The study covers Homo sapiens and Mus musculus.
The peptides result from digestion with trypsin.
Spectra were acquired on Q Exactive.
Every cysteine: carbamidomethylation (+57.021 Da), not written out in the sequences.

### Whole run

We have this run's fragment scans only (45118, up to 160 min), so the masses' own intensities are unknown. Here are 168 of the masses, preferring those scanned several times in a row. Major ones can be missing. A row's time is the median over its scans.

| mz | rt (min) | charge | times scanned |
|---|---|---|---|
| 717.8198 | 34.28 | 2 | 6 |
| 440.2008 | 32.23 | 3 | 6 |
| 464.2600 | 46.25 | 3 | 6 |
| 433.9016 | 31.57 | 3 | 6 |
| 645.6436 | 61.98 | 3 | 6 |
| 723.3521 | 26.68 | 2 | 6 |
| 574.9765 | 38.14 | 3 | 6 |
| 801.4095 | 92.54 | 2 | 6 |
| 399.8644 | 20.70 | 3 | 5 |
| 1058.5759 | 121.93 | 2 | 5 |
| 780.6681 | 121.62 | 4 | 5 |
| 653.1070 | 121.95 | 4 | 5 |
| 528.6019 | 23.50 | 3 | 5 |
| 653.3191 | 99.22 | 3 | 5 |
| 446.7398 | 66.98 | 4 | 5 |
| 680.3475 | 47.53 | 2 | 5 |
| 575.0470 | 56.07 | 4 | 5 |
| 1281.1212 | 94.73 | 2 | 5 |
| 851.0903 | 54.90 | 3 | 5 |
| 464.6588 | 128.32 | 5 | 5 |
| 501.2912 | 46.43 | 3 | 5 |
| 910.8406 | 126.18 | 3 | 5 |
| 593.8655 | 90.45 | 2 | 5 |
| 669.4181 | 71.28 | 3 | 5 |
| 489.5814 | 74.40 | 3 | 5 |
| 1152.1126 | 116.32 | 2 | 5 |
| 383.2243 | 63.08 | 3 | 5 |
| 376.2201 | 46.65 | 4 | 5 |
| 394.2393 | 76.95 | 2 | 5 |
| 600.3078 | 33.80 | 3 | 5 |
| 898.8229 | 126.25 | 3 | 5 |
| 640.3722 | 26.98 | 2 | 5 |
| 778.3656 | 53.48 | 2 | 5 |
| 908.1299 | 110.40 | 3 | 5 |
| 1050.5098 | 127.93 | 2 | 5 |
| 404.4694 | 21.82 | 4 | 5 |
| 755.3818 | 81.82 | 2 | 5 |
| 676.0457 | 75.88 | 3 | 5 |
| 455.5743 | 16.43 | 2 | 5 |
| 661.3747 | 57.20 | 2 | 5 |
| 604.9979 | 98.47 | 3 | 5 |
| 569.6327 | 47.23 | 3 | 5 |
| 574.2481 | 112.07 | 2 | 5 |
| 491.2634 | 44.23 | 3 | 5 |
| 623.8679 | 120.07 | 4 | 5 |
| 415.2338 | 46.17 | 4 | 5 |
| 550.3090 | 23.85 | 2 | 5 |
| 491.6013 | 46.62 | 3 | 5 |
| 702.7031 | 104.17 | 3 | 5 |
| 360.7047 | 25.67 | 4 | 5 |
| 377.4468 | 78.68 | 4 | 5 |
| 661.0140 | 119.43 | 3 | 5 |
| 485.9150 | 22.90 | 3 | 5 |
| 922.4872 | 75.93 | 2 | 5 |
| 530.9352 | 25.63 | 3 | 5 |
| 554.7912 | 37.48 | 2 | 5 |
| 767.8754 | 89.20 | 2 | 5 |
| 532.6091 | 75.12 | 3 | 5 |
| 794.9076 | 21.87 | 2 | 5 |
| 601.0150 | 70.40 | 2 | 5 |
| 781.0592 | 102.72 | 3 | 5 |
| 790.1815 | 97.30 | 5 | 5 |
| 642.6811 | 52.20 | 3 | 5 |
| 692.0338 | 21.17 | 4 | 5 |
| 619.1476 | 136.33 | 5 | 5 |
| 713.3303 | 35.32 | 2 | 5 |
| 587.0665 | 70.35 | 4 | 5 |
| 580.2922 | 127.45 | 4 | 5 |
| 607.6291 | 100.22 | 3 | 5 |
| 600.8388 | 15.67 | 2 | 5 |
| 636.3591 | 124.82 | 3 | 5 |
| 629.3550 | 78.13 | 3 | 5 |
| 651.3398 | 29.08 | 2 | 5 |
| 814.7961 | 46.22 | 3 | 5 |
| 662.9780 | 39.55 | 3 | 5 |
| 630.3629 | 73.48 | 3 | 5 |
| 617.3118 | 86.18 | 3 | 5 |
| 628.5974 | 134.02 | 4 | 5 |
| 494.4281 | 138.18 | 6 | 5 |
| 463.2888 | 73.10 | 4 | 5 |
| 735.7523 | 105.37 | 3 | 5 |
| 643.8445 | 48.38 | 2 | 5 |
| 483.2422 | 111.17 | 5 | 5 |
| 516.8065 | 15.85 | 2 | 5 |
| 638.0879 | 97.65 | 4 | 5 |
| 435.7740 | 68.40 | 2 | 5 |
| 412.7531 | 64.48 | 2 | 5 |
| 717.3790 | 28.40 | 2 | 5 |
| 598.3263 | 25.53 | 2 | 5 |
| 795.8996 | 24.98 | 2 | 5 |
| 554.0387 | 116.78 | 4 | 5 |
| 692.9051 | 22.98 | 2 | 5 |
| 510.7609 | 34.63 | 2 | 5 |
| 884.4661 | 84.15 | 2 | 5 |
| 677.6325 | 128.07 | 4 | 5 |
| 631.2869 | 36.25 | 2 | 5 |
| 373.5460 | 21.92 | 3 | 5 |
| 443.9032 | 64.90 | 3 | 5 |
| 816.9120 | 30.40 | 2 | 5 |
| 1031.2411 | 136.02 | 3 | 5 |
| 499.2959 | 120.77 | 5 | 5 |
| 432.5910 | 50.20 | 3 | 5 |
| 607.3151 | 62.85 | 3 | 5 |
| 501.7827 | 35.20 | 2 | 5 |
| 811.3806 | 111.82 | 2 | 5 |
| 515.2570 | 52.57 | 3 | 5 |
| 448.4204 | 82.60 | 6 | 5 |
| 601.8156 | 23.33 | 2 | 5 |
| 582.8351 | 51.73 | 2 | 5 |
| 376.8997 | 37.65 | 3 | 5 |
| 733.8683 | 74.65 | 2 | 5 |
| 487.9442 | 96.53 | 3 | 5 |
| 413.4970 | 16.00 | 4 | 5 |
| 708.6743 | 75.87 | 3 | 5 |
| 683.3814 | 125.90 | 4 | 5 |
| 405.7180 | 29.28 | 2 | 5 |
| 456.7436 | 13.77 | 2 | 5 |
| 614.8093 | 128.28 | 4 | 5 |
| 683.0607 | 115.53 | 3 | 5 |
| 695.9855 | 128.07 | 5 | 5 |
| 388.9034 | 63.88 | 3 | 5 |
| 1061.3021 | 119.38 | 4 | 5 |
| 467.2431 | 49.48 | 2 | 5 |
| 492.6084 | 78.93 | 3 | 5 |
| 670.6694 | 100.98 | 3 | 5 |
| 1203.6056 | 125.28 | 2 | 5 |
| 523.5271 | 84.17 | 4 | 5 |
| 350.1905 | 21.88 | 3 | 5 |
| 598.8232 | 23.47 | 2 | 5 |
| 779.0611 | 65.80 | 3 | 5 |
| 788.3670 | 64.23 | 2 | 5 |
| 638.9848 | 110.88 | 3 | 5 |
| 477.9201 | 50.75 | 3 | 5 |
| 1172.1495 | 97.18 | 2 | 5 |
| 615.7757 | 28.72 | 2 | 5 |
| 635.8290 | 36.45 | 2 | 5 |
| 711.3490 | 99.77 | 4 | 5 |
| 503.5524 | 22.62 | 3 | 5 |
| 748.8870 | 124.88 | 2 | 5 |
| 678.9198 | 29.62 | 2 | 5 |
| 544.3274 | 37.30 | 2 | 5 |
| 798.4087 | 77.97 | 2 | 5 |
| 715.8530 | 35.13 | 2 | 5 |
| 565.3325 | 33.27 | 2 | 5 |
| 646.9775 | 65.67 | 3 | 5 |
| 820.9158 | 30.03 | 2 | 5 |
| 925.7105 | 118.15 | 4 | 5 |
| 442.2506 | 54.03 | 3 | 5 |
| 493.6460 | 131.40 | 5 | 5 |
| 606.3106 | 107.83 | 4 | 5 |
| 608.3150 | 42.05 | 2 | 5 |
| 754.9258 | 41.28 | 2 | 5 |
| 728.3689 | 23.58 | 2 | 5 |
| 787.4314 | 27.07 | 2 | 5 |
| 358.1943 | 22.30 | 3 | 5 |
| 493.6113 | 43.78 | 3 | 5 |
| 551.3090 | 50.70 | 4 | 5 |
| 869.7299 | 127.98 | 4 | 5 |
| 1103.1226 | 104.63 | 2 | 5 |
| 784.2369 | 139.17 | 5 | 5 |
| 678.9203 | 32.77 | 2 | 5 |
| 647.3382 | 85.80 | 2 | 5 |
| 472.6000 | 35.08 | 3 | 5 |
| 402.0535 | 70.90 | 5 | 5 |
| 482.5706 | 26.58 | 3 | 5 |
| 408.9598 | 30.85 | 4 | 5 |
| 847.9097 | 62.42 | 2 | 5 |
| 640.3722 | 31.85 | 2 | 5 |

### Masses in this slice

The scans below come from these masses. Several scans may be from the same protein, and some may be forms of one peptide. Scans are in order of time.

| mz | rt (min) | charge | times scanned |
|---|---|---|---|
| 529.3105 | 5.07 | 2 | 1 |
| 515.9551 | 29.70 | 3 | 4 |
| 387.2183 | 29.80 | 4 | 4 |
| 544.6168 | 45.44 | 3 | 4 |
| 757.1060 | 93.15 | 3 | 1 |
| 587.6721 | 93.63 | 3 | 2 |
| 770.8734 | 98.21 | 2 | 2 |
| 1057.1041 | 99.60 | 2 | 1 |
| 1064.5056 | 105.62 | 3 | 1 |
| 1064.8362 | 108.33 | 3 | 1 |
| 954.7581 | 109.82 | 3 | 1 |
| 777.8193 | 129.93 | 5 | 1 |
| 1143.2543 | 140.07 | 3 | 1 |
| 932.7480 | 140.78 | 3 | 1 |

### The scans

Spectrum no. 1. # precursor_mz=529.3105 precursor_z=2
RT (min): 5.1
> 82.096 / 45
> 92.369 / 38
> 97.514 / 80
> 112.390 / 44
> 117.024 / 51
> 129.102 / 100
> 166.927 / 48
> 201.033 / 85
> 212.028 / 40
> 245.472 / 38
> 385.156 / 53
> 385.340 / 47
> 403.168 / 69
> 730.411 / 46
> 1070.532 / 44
Top hit: KQAAQERVK (0.60) or other (0.40)
Source protein: Centrosomal protein of 295 kDa (Cep295, Q8BQ48, Mus musculus), if the peptide is right
Peaks accounted for: y1-H2O+ (129.102), y6+ (730.411)

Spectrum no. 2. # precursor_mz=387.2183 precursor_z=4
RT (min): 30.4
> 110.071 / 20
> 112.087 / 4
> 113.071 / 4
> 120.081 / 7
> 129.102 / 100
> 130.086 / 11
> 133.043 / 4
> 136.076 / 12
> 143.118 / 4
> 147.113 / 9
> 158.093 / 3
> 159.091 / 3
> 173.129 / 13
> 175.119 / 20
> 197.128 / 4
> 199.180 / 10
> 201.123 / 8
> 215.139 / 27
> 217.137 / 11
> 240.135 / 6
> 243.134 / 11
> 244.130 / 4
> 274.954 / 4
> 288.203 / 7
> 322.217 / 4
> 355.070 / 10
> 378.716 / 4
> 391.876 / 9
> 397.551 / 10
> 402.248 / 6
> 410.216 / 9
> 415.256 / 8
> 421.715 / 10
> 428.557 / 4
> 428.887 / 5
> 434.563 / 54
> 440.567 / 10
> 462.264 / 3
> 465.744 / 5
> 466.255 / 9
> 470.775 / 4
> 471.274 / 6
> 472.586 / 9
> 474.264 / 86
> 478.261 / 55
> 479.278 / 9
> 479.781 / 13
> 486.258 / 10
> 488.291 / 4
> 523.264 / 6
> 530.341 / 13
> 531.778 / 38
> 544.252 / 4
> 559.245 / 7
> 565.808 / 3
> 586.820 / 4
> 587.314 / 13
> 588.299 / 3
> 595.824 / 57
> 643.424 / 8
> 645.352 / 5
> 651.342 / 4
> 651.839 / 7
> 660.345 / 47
Top hit: ILEKDKRTQQMR (0.99)
Source protein: DNA-directed RNA polymerase, mitochondrial (POLRMT, O00411)
Peaks accounted for: y7++ (474.264), y9++ (595.824), y11+++ (478.261), y10++ (660.345), y8++ (531.778), int LE-CO (215.139), y1+ (175.119), y9-NH3++ (587.314), int LE (243.134), a2+ (199.180), y9+++ (397.551), y10+++ (440.567), int LEKD (486.258), y6++ (410.216), y10-NH3++ (651.839), y8-NH3++ (523.264), y10-H2O++ (651.342), immonium R-NH3 (112.087), y9-H2O++ (586.820), int KD (244.130), y1-NH3+ (158.093)

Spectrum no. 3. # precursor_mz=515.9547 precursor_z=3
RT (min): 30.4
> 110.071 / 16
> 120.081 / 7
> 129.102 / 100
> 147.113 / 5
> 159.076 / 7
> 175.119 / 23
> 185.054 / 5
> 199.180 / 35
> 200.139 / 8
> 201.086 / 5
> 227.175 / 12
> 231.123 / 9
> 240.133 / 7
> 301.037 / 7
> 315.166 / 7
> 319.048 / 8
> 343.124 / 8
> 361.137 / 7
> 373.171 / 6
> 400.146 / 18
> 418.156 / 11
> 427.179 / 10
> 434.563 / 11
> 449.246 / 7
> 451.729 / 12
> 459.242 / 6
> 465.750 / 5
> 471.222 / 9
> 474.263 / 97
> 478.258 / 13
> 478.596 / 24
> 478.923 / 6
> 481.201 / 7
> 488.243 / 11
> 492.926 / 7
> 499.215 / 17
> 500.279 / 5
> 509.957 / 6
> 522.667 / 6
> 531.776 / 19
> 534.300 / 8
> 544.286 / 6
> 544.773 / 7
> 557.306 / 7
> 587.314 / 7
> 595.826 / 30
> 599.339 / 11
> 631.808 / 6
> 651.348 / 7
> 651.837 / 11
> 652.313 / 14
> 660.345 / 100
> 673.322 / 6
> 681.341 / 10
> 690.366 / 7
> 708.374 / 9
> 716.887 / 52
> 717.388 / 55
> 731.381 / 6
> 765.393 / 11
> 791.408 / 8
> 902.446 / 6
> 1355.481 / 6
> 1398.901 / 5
The same neutral mass as scan 2, in a different charge state and at about the same time. The peaks in common include scan 2's y1+, y7++, y8++, y9++, y10++ and y11+++.
Top hit: ILEKDKRTQQMR (0.99)
Source protein: DNA-directed RNA polymerase, mitochondrial (POLRMT, O00411)
Peaks accounted for: y10++ (660.345), y7++ (474.263), y11++ iso1 (717.388), y11++ (716.887), a2+ (199.180), y9++ (595.826), y1+ (175.119), y8++ (531.776), y11+++ (478.258), b2+ (227.175), y10-NH3++ (651.837), b5+ (599.339), y11-NH3++ (708.374), y9-NH3++ (587.314), int EKD (373.171), y7-NH3++ (465.750)

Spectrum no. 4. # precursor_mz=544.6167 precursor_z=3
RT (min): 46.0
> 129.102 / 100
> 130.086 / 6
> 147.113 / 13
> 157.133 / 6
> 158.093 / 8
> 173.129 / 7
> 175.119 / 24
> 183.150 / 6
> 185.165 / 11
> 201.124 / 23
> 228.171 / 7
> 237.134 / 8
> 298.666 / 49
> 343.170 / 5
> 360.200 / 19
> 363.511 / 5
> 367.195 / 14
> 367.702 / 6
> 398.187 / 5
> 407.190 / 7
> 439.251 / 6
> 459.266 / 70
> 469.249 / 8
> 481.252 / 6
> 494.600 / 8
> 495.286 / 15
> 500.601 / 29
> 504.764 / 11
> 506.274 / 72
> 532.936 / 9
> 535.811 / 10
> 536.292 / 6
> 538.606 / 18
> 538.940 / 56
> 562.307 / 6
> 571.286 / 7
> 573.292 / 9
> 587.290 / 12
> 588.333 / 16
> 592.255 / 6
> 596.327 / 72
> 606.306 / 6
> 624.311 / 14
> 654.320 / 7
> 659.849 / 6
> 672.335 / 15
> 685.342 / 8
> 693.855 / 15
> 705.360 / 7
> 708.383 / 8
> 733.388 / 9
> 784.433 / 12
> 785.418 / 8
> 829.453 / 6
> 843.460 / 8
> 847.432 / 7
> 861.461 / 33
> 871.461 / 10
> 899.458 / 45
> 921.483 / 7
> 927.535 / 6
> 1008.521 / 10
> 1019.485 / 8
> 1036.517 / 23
Top hit: DIRGETLNHHVNAR (0.99)
Source protein: Retinol dehydrogenase 13 (RDH13, Q8NBN7)
Peaks accounted for: y5+ (596.327), y13+++ (506.274), y4+ (459.266), precursor-NH3+++ (538.940), y5++ (298.666), b8+ (899.458), y1+ (175.119), a2+ (201.124), b9+ (1036.517), y3+ (360.200), precursor-H2O+++ (538.606), b12++ (693.855), b6+ (672.335), y6++ (367.195), y11++ (624.311), b10++ (587.290), a8+ (871.461), a9+ (1008.521), y6+ (733.388), b12-NH3++ (685.342), b9-NH3+ (1019.485), b7+ (785.418), int HV (237.134), y1-NH3+ (158.093), y7+ (847.432), b5+ (571.286), b6-H2O+ (654.320), y3-NH3+ (343.170)

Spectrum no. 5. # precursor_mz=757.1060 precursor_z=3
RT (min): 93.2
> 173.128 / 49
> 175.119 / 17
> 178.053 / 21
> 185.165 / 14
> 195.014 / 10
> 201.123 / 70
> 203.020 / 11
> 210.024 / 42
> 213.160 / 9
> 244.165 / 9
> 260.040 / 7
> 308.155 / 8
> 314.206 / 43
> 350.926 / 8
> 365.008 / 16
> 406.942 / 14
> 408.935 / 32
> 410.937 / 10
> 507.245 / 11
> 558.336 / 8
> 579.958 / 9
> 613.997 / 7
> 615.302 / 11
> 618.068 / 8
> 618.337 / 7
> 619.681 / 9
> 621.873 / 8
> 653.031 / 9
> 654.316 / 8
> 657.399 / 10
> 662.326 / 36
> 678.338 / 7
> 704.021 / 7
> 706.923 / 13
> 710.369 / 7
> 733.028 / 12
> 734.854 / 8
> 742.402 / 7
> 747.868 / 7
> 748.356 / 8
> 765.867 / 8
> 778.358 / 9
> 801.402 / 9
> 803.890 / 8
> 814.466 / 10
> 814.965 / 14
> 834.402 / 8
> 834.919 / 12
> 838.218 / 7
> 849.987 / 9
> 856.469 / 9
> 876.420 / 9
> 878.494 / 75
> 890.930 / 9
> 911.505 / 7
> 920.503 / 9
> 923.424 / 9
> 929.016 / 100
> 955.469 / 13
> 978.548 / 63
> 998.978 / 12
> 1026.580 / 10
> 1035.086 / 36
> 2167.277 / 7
Top hit: TVIVTGANTGIGKQTALELARR (0.90)
Source protein: Retinol dehydrogenase 13 (RDH13, Q8NBN7)
Peaks accounted for: y18++ (929.016), y17++ (878.494), b2+ (201.123), y19++ (978.548), a2+ (173.128), b3+ (314.206), y20++ (1035.086), y1+ (175.119), int VI-CO (185.165), y15++ iso1 (814.965), y13++ (706.923), y15++ (814.466), y20-NH3++ (1026.580), y18-NH3++ (920.503), y16++ (849.987), int VI (213.160), y11++ (621.873)

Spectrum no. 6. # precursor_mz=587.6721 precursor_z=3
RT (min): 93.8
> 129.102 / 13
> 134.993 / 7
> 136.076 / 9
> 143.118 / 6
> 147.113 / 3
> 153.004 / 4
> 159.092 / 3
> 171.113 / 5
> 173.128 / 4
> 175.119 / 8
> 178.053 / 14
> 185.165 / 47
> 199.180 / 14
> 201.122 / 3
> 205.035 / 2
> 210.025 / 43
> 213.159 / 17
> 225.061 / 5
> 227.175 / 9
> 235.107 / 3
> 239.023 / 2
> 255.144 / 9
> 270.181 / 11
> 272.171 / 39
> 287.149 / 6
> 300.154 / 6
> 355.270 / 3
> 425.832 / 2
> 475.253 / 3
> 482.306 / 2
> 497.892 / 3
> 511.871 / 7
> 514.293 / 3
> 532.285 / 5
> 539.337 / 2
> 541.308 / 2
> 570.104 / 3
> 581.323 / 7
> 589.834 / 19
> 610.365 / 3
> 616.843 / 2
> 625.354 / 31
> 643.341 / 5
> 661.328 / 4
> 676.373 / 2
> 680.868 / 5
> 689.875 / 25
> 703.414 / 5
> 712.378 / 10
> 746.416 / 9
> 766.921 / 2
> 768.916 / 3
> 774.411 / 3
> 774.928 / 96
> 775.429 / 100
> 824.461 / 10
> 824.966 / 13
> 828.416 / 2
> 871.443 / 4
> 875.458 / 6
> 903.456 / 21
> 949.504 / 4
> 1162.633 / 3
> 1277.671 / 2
Top hit: LVGLEAPSVREQPLPR (0.99)
Source protein: Retinol dehydrogenase 13 (RDH13, Q8NBN7)
Peaks accounted for: y14++ iso1 (775.429), y14++ (774.928), a2+ (185.165), y2+ (272.171), y11++ (625.354), y12++ (689.875), y10++ (589.834), b2+ (213.159), y15++ iso1 (824.966), b3+ (270.181), y15++ (824.461), y2-NH3+ (255.144), y13++ (746.416), y1+ (175.119), y10-NH3++ (581.323), int GL-CO (143.118), int GLE (300.154), int GL (171.113), y12-H2O++ (680.868), y5+ (610.365), y11-NH3++ (616.843), y9++ (541.308), y4+ (482.306)

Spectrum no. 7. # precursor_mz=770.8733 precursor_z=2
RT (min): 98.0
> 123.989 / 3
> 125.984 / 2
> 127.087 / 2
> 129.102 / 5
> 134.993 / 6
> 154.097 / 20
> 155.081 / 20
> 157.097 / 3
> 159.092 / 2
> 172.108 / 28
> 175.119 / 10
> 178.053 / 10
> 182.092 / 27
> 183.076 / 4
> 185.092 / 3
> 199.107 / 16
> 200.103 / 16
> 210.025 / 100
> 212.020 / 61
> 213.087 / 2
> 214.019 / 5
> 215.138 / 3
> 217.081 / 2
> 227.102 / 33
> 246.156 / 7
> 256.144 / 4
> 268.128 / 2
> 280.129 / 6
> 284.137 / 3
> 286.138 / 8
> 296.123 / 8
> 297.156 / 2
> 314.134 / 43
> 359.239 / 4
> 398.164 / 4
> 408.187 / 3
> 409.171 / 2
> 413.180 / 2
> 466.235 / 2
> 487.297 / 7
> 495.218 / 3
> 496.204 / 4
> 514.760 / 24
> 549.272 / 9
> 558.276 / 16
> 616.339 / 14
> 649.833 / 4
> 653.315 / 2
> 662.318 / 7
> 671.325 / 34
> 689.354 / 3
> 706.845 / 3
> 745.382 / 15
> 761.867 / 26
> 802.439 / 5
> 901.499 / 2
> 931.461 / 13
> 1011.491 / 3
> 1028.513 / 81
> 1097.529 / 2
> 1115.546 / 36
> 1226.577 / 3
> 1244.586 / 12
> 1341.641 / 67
Top hit: QAPESPWEEQLAR (0.99)
Source protein: DNA-directed RNA polymerase, mitochondrial (POLRMT, O00411)
Peaks accounted for: y8+ (1028.513), y11+ (1341.641), int PES (314.134), y9+ (1115.546), y11++ (671.325), int PE (227.102), a2+ (172.108), b2-H2O+ (182.092), precursor-H2O++ (761.867), y8++ (514.760), y9++ (558.276), b2+ (200.103), int PE-CO (199.107), y6+ (745.382), y5+ (616.339), y7+ (931.461), y10+ (1244.586), y1+ (175.119), y9-H2O++ (549.272), int PES-H2O (296.123), y4+ (487.297), y11-H2O++ (662.318), y2+ (246.156), b3-NH3+ (280.129), b2-NH3+ (183.076), int PW-CO (256.144), y3+ (359.239), b5-NH3+ (496.204), int PW (284.137), y10-H2O+ (1226.577), b4-H2O+ (408.187), int SP-CO (157.097), y12++ (706.845), b5-H2O+ (495.218), int SP (185.092), y8-NH3+ (1011.491), y9-H2O+ (1097.529), b4-NH3+ (409.171), int PWE (413.180), y7++ (466.235), immonium W (159.092), b3+ (297.156), int ES (217.081)

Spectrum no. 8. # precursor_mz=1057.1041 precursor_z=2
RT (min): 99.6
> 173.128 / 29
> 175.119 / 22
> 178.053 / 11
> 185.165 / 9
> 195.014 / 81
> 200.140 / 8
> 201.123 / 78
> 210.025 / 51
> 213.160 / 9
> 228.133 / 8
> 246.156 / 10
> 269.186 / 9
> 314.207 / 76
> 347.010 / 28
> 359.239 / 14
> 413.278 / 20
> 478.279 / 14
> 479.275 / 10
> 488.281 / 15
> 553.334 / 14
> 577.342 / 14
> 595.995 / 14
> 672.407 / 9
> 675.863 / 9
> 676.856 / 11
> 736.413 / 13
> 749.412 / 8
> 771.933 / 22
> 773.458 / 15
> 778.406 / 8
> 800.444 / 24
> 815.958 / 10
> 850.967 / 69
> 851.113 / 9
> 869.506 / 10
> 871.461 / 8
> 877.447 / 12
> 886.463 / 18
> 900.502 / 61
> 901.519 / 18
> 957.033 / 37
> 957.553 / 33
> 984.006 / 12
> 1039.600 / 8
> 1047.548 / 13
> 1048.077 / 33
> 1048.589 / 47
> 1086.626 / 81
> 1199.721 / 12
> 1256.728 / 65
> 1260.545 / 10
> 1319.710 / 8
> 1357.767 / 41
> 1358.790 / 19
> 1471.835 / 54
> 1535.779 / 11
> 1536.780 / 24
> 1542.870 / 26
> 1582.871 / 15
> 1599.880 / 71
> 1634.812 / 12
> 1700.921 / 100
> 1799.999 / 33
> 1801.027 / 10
Against scan 5, this peptide measures about 156.10 Da lighter. Shared peaks include scan 5's b2+, b3+ and y1+. Moved by the same mass, divided by the ion's charge: that scan's y15++ to 736.413 (y14++ here), y16++ to 771.933 (y15++ here), y17++ to 800.444 (y16++ here), y18++ to 850.967 (y17++ here), y19++ to 900.502 (y18++ here).
Top hit: TVIVTGANTGIGKQTALELAR (0.99)
Source protein: Retinol dehydrogenase 13 (RDH13, Q8NBN7)
Peaks accounted for: y17+ (1700.921), y10+ (1086.626), b2+ (201.123), b3+ (314.207), y16+ (1599.880), y17++ (850.967), y12+ (1256.728), y18++ (900.502), y14+ (1471.835), precursor-NH3++ (1048.589), y13+ (1357.767), y19++ (957.033), y18+ (1799.999), precursor-H2O++ (1048.077), a2+ (173.128), y15+ (1542.870), y16++ (800.444), y15++ (771.933), y1+ (175.119), b4+ (413.278), y8+ (901.519), y7+ (773.458), y4+ (488.281), y16-NH3+ (1582.871), y3+ (359.239), b6-H2O+ (553.334), y14++ (736.413), y11+ (1199.721), y2+ (246.156), int VI-CO (185.165), y6+ (672.407), int VI (213.160), int GIG (228.133)

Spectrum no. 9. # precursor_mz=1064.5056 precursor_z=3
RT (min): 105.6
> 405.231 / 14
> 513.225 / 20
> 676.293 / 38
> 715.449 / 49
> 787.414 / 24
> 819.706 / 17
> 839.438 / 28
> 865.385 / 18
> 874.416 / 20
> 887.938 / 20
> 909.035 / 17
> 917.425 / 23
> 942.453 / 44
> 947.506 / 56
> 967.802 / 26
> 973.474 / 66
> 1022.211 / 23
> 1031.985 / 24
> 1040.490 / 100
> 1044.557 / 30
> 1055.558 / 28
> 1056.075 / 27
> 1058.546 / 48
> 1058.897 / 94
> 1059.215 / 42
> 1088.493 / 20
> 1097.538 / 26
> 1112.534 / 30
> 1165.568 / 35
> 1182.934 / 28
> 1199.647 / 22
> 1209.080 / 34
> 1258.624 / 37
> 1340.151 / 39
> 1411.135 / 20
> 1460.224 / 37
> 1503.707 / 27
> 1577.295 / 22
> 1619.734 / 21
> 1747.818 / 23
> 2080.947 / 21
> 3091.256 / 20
Top hit: ASDPAAYVSHLPVHQDGSCNGLQHYAALGR (0.90)
Source protein: DNA-directed RNA polymerase, mitochondrial (POLRMT, O00411)
Peaks accounted for: y19++ (1040.490), y27+++ (973.474), y24++ (1340.151), b7+ (676.293), y23++ (1258.624), y21++ (1165.568), y22++ (1209.080), b11+ (1112.534), y14+ (1503.707), y19-NH3++ (1031.985), y7+ (787.414), y11+ (1199.647), b6+ (513.225), y16-NH3++ (865.385)

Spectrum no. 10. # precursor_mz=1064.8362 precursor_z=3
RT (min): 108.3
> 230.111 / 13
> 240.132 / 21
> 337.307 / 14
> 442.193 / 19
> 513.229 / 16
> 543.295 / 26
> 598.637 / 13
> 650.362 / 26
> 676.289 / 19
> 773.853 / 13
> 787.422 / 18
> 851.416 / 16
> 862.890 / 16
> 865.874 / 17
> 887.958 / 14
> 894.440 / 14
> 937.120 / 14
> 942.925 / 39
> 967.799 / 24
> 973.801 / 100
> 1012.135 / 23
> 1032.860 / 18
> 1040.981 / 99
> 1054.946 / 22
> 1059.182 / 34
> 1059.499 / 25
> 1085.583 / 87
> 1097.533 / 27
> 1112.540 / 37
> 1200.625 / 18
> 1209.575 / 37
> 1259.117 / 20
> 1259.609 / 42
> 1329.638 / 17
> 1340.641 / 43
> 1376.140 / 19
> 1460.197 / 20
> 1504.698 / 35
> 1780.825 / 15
Compared with scan 9, this peptide measures about 0.99 Da heavier. The peaks in common include that scan's b6+, b7+, b11+ and y7+. Moved by the same mass, divided by the ion's charge: scan 9's y11+ to 1200.625, y14+ to 1504.698, y19++ to 1040.981, y23++ to 1259.117, y24++ to 1340.641.
Top hit: ASDPAAYVSHLPVHQDGSCN[+0.9840]GLQHYAALGR (0.90)
Source protein: DNA-directed RNA polymerase, mitochondrial (POLRMT, O00411)
Peaks accounted for: y27+++ (973.801), y19++ (1040.981), y10+ (1085.583), y24++ (1340.641), y23++ iso1 (1259.609), y17++ (942.925), b12+ (1209.575), b11+ (1112.540), y14+ (1504.698), y20++ (1097.533), y6+ (650.362), y10++ (543.295), int PAA (240.132), y27++ (1460.197), y23++ (1259.117), b7+ (676.289), y25++ (1376.140), b5+ (442.193), y11+ (1200.625), y7+ (787.422), y16-NH3++ (865.874), b6+ (513.229)

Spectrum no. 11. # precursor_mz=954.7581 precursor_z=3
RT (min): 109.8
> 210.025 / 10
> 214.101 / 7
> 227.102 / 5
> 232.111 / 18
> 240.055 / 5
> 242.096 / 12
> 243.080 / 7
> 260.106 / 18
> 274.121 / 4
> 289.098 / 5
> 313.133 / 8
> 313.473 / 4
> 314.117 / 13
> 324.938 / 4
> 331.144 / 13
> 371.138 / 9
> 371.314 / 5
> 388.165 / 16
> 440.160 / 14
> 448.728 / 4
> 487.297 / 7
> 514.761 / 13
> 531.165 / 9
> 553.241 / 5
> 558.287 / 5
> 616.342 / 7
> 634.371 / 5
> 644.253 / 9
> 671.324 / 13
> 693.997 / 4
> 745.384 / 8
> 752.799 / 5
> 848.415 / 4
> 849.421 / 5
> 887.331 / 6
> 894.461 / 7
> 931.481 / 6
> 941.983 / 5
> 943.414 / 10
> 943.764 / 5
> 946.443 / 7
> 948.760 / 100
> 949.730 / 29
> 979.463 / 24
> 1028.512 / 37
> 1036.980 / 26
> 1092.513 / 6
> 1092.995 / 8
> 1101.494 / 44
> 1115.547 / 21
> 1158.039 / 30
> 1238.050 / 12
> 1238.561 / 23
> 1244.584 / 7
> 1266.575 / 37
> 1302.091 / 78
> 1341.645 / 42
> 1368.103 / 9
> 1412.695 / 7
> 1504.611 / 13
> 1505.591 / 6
Compared with scan 7, the neutral mass is about 1321.52 Da heavier. Recurring here: that scan's y6+, y8+, y8++, y9+, y9++, y10+, y11+ and y11++.
Top hit: QMAGCLEDCTRQAPESPWEEQLAR (0.99)
Source protein: DNA-directed RNA polymerase, mitochondrial (POLRMT, O00411)
Peaks accounted for: precursor-H2O+++ (948.760), y22++ (1302.091), y18++ (1101.494), y11+ (1341.645), y21++ (1266.575), y8+ (1028.512), y19++ (1158.039), y17++ (1036.980), y16++ (979.463), y20++ iso1 (1238.561), y9+ (1115.547), b2+ (260.106), a2+ (232.111), b4+ (388.165), y8++ (514.761), b3-NH3+ (314.117), b13-NH3+ (1504.611), b3+ (331.144), y11++ (671.324), y20++ (1238.050), b2-H2O+ (242.096), b5-NH3+ (531.165), b4-NH3+ (371.138), b6-NH3+ (644.253), y18-NH3++ (1092.995), b3-H2O+ (313.133), y6+ (745.384), y4+ (487.297), b2-NH3+ (243.080), y12+ (1412.695), y10+ (1244.584), y5+ (616.342), b8-H2O+ (887.331), y9++ (558.287), int PE (227.102), b13-NH3++ (752.799), int AGC (289.098), int CL (274.121)

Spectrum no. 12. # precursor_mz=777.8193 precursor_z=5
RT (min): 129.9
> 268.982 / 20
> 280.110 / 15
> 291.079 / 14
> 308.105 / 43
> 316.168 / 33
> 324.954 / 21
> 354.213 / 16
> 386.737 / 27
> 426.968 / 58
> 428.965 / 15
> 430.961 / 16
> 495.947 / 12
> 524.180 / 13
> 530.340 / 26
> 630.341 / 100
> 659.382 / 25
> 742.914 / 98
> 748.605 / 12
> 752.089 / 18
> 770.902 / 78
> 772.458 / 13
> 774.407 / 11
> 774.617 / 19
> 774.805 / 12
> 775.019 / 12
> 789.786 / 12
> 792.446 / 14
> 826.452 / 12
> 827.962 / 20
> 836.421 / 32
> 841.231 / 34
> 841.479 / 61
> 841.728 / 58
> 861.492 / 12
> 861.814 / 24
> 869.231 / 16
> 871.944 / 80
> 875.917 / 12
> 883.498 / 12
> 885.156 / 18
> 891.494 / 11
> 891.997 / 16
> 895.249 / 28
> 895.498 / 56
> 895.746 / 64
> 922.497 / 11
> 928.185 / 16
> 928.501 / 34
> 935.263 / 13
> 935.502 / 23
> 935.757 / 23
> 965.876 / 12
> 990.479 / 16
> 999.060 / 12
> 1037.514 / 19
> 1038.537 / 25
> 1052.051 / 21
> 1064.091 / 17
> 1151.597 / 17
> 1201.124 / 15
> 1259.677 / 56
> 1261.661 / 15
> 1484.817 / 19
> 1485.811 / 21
Top hit: FCSEPQKILEASQLKETLQAVPKPGAFDLEQVKR (0.99)
Source protein: DNA-directed RNA polymerase, mitochondrial (POLRMT, O00411)
Peaks accounted for: y11++ (630.341), y13++ (742.914), b15-NH3++ (871.944), y11+ (1259.677), b2+ (308.105), y6++ (386.737), y4+ (530.340), b28+++ (1038.537), y5+ (659.382), b18++ (1052.051), y13+ iso1 (1485.811), y15++ (827.962), y13+ (1484.817), y20+++ (752.089), y24+++ (885.156), b20++ (1151.597), y25+++ (928.185), y16++ (891.997), int PQK (354.213), b8+ (990.479), b21++ (1201.124), a2+ (280.110), y14++ (792.446), y6+ (772.458), b4+ (524.180), y26+++ (965.876), y23+++ (861.492), y21+++ (789.786), y18++ (999.060), y16-NH3++ (883.498), precursor-NH3^5 (774.407)

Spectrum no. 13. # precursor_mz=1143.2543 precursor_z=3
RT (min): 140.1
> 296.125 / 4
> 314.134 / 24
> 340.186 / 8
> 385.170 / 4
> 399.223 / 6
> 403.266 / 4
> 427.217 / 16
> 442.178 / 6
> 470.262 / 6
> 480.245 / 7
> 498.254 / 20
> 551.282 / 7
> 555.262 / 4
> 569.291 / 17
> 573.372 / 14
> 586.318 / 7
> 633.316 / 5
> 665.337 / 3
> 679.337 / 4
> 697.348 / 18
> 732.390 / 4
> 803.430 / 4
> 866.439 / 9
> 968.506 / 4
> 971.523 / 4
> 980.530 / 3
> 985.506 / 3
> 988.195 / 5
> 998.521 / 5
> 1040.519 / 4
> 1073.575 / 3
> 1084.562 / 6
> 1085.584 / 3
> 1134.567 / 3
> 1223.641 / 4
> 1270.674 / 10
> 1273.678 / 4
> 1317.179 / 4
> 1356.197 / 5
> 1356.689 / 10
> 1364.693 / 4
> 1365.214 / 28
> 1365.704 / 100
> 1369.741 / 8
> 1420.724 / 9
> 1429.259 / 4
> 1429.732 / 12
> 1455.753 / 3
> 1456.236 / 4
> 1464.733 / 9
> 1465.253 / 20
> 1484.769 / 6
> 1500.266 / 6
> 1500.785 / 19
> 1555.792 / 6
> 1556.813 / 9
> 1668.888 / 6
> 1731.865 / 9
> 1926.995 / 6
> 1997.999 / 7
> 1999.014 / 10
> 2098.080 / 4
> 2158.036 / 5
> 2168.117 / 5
Top hit: SPELAAQPSTYLAVAEELADVSGKYFDGLKQK isolated at M+2 (0.99)
Source protein: Retinol dehydrogenase 13 (RDH13, Q8NBN7)
Peaks accounted for: y25++ iso1 (1365.704), y25++ (1365.214), b3+ (314.134), b5+ (498.254), b7+ (697.348), b6+ (569.291), b4+ (427.217), y5+ (573.372), y25-NH3++ (1356.689), y18+ iso1 (1999.014), y11+ (1270.674), y26-NH3++ (1420.724), y29++ (1556.813), int PEL (340.186), y12+ (1369.741), b6-H2O+ (551.282), b5-H2O+ (480.245), y18+ (1997.999), y14+ (1555.792), y13+ (1484.769), a4+ (399.223), y20++ (1084.562), y15+ (1668.888), y28++ (1500.266), a5+ (470.262), y20+ (2168.117), y8+ (998.521), y25-H2O++ (1356.197), b7-H2O+ (679.337), b3-H2O+ (296.125), y3+ (403.266), y27-NH3++ (1456.236), y27-H2O++ (1455.753)

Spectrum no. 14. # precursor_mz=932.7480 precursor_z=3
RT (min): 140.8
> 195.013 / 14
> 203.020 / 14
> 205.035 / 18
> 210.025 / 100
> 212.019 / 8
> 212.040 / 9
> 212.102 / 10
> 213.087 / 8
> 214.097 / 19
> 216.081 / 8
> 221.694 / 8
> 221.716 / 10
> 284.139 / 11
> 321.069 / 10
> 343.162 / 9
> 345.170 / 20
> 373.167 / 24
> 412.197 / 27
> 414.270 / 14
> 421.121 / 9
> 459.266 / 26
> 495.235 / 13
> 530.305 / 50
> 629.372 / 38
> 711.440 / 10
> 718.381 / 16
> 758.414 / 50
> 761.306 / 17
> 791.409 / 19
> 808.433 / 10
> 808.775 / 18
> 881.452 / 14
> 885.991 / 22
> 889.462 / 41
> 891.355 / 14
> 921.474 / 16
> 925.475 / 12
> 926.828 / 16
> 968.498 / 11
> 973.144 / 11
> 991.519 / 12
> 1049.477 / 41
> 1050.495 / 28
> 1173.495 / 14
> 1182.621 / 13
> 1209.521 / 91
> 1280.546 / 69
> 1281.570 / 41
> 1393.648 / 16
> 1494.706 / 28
Top hit: WWMGAEEPWQTLACCMEVANAVR isolated at M+1 (0.99)
Source protein: DNA-directed RNA polymerase, mitochondrial (POLRMT, O00411)
Peaks accounted for: y10+ (1209.521), y11+ (1280.546), y5+ (530.305), y7+ (758.414), y8+ (889.462), y9+ (1049.477), y6+ (629.372), y13+ (1494.706), int PWQ (412.197), y4+ (459.266), b2+ (373.167), a2+ (345.170), b6+ (761.306), y12+ (1393.648), b9+ (1173.495), int PW (284.139), int CC (321.069), int CME (421.121)

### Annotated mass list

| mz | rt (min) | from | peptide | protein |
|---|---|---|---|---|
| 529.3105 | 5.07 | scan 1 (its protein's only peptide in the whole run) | KQAAQERVK (uncertain) | Cep295, if the peptide is right (rests on one peptide) |
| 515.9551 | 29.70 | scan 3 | ILEKDKRTQQMR | POLRMT |
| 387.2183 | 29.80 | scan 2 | ILEKDKRTQQMR | POLRMT |
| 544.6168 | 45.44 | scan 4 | DIRGETLNHHVNAR | RDH13 |
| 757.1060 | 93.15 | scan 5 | TVIVTGANTGIGKQTALELARR | RDH13 |
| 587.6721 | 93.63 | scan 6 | LVGLEAPSVREQPLPR | RDH13 |
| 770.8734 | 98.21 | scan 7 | QAPESPWEEQLAR | POLRMT |
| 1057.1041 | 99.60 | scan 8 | TVIVTGANTGIGKQTALELAR | RDH13 |
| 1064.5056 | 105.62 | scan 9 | ASDPAAYVSHLPVHQDGSCNGLQHYAALGR | POLRMT |
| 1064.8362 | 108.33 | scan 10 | ASDPAAYVSHLPVHQDGSCN[+0.9840]GLQHYAALGR | POLRMT |
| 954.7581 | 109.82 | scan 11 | QMAGCLEDCTRQAPESPWEEQLAR | POLRMT |
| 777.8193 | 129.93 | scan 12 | FCSEPQKILEASQLKETLQAVPKPGAFDLEQVKR | POLRMT |
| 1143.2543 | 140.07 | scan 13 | SPELAAQPSTYLAVAEELADVSGKYFDGLKQK isolated at M+2 | RDH13 |
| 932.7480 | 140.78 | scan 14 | WWMGAEEPWQTLACCMEVANAVR isolated at M+1 | POLRMT |

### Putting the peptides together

- Scans 2, 3, 7, 9, 10, 11, 12 and 14: 6 peptides of DNA-directed RNA polymerase, mitochondrial (POLRMT, O00411). These scans cover residues 125-136, 170-193, 884-936 and 1191-1224 of its 1230 residues.
- Scans 4, 5, 6, 8 and 13: 5 peptides of Retinol dehydrogenase 13 (RDH13, Q8NBN7). These scans cover residues 40-61, 81-94, 263-294 and 316-331 of its 331 residues.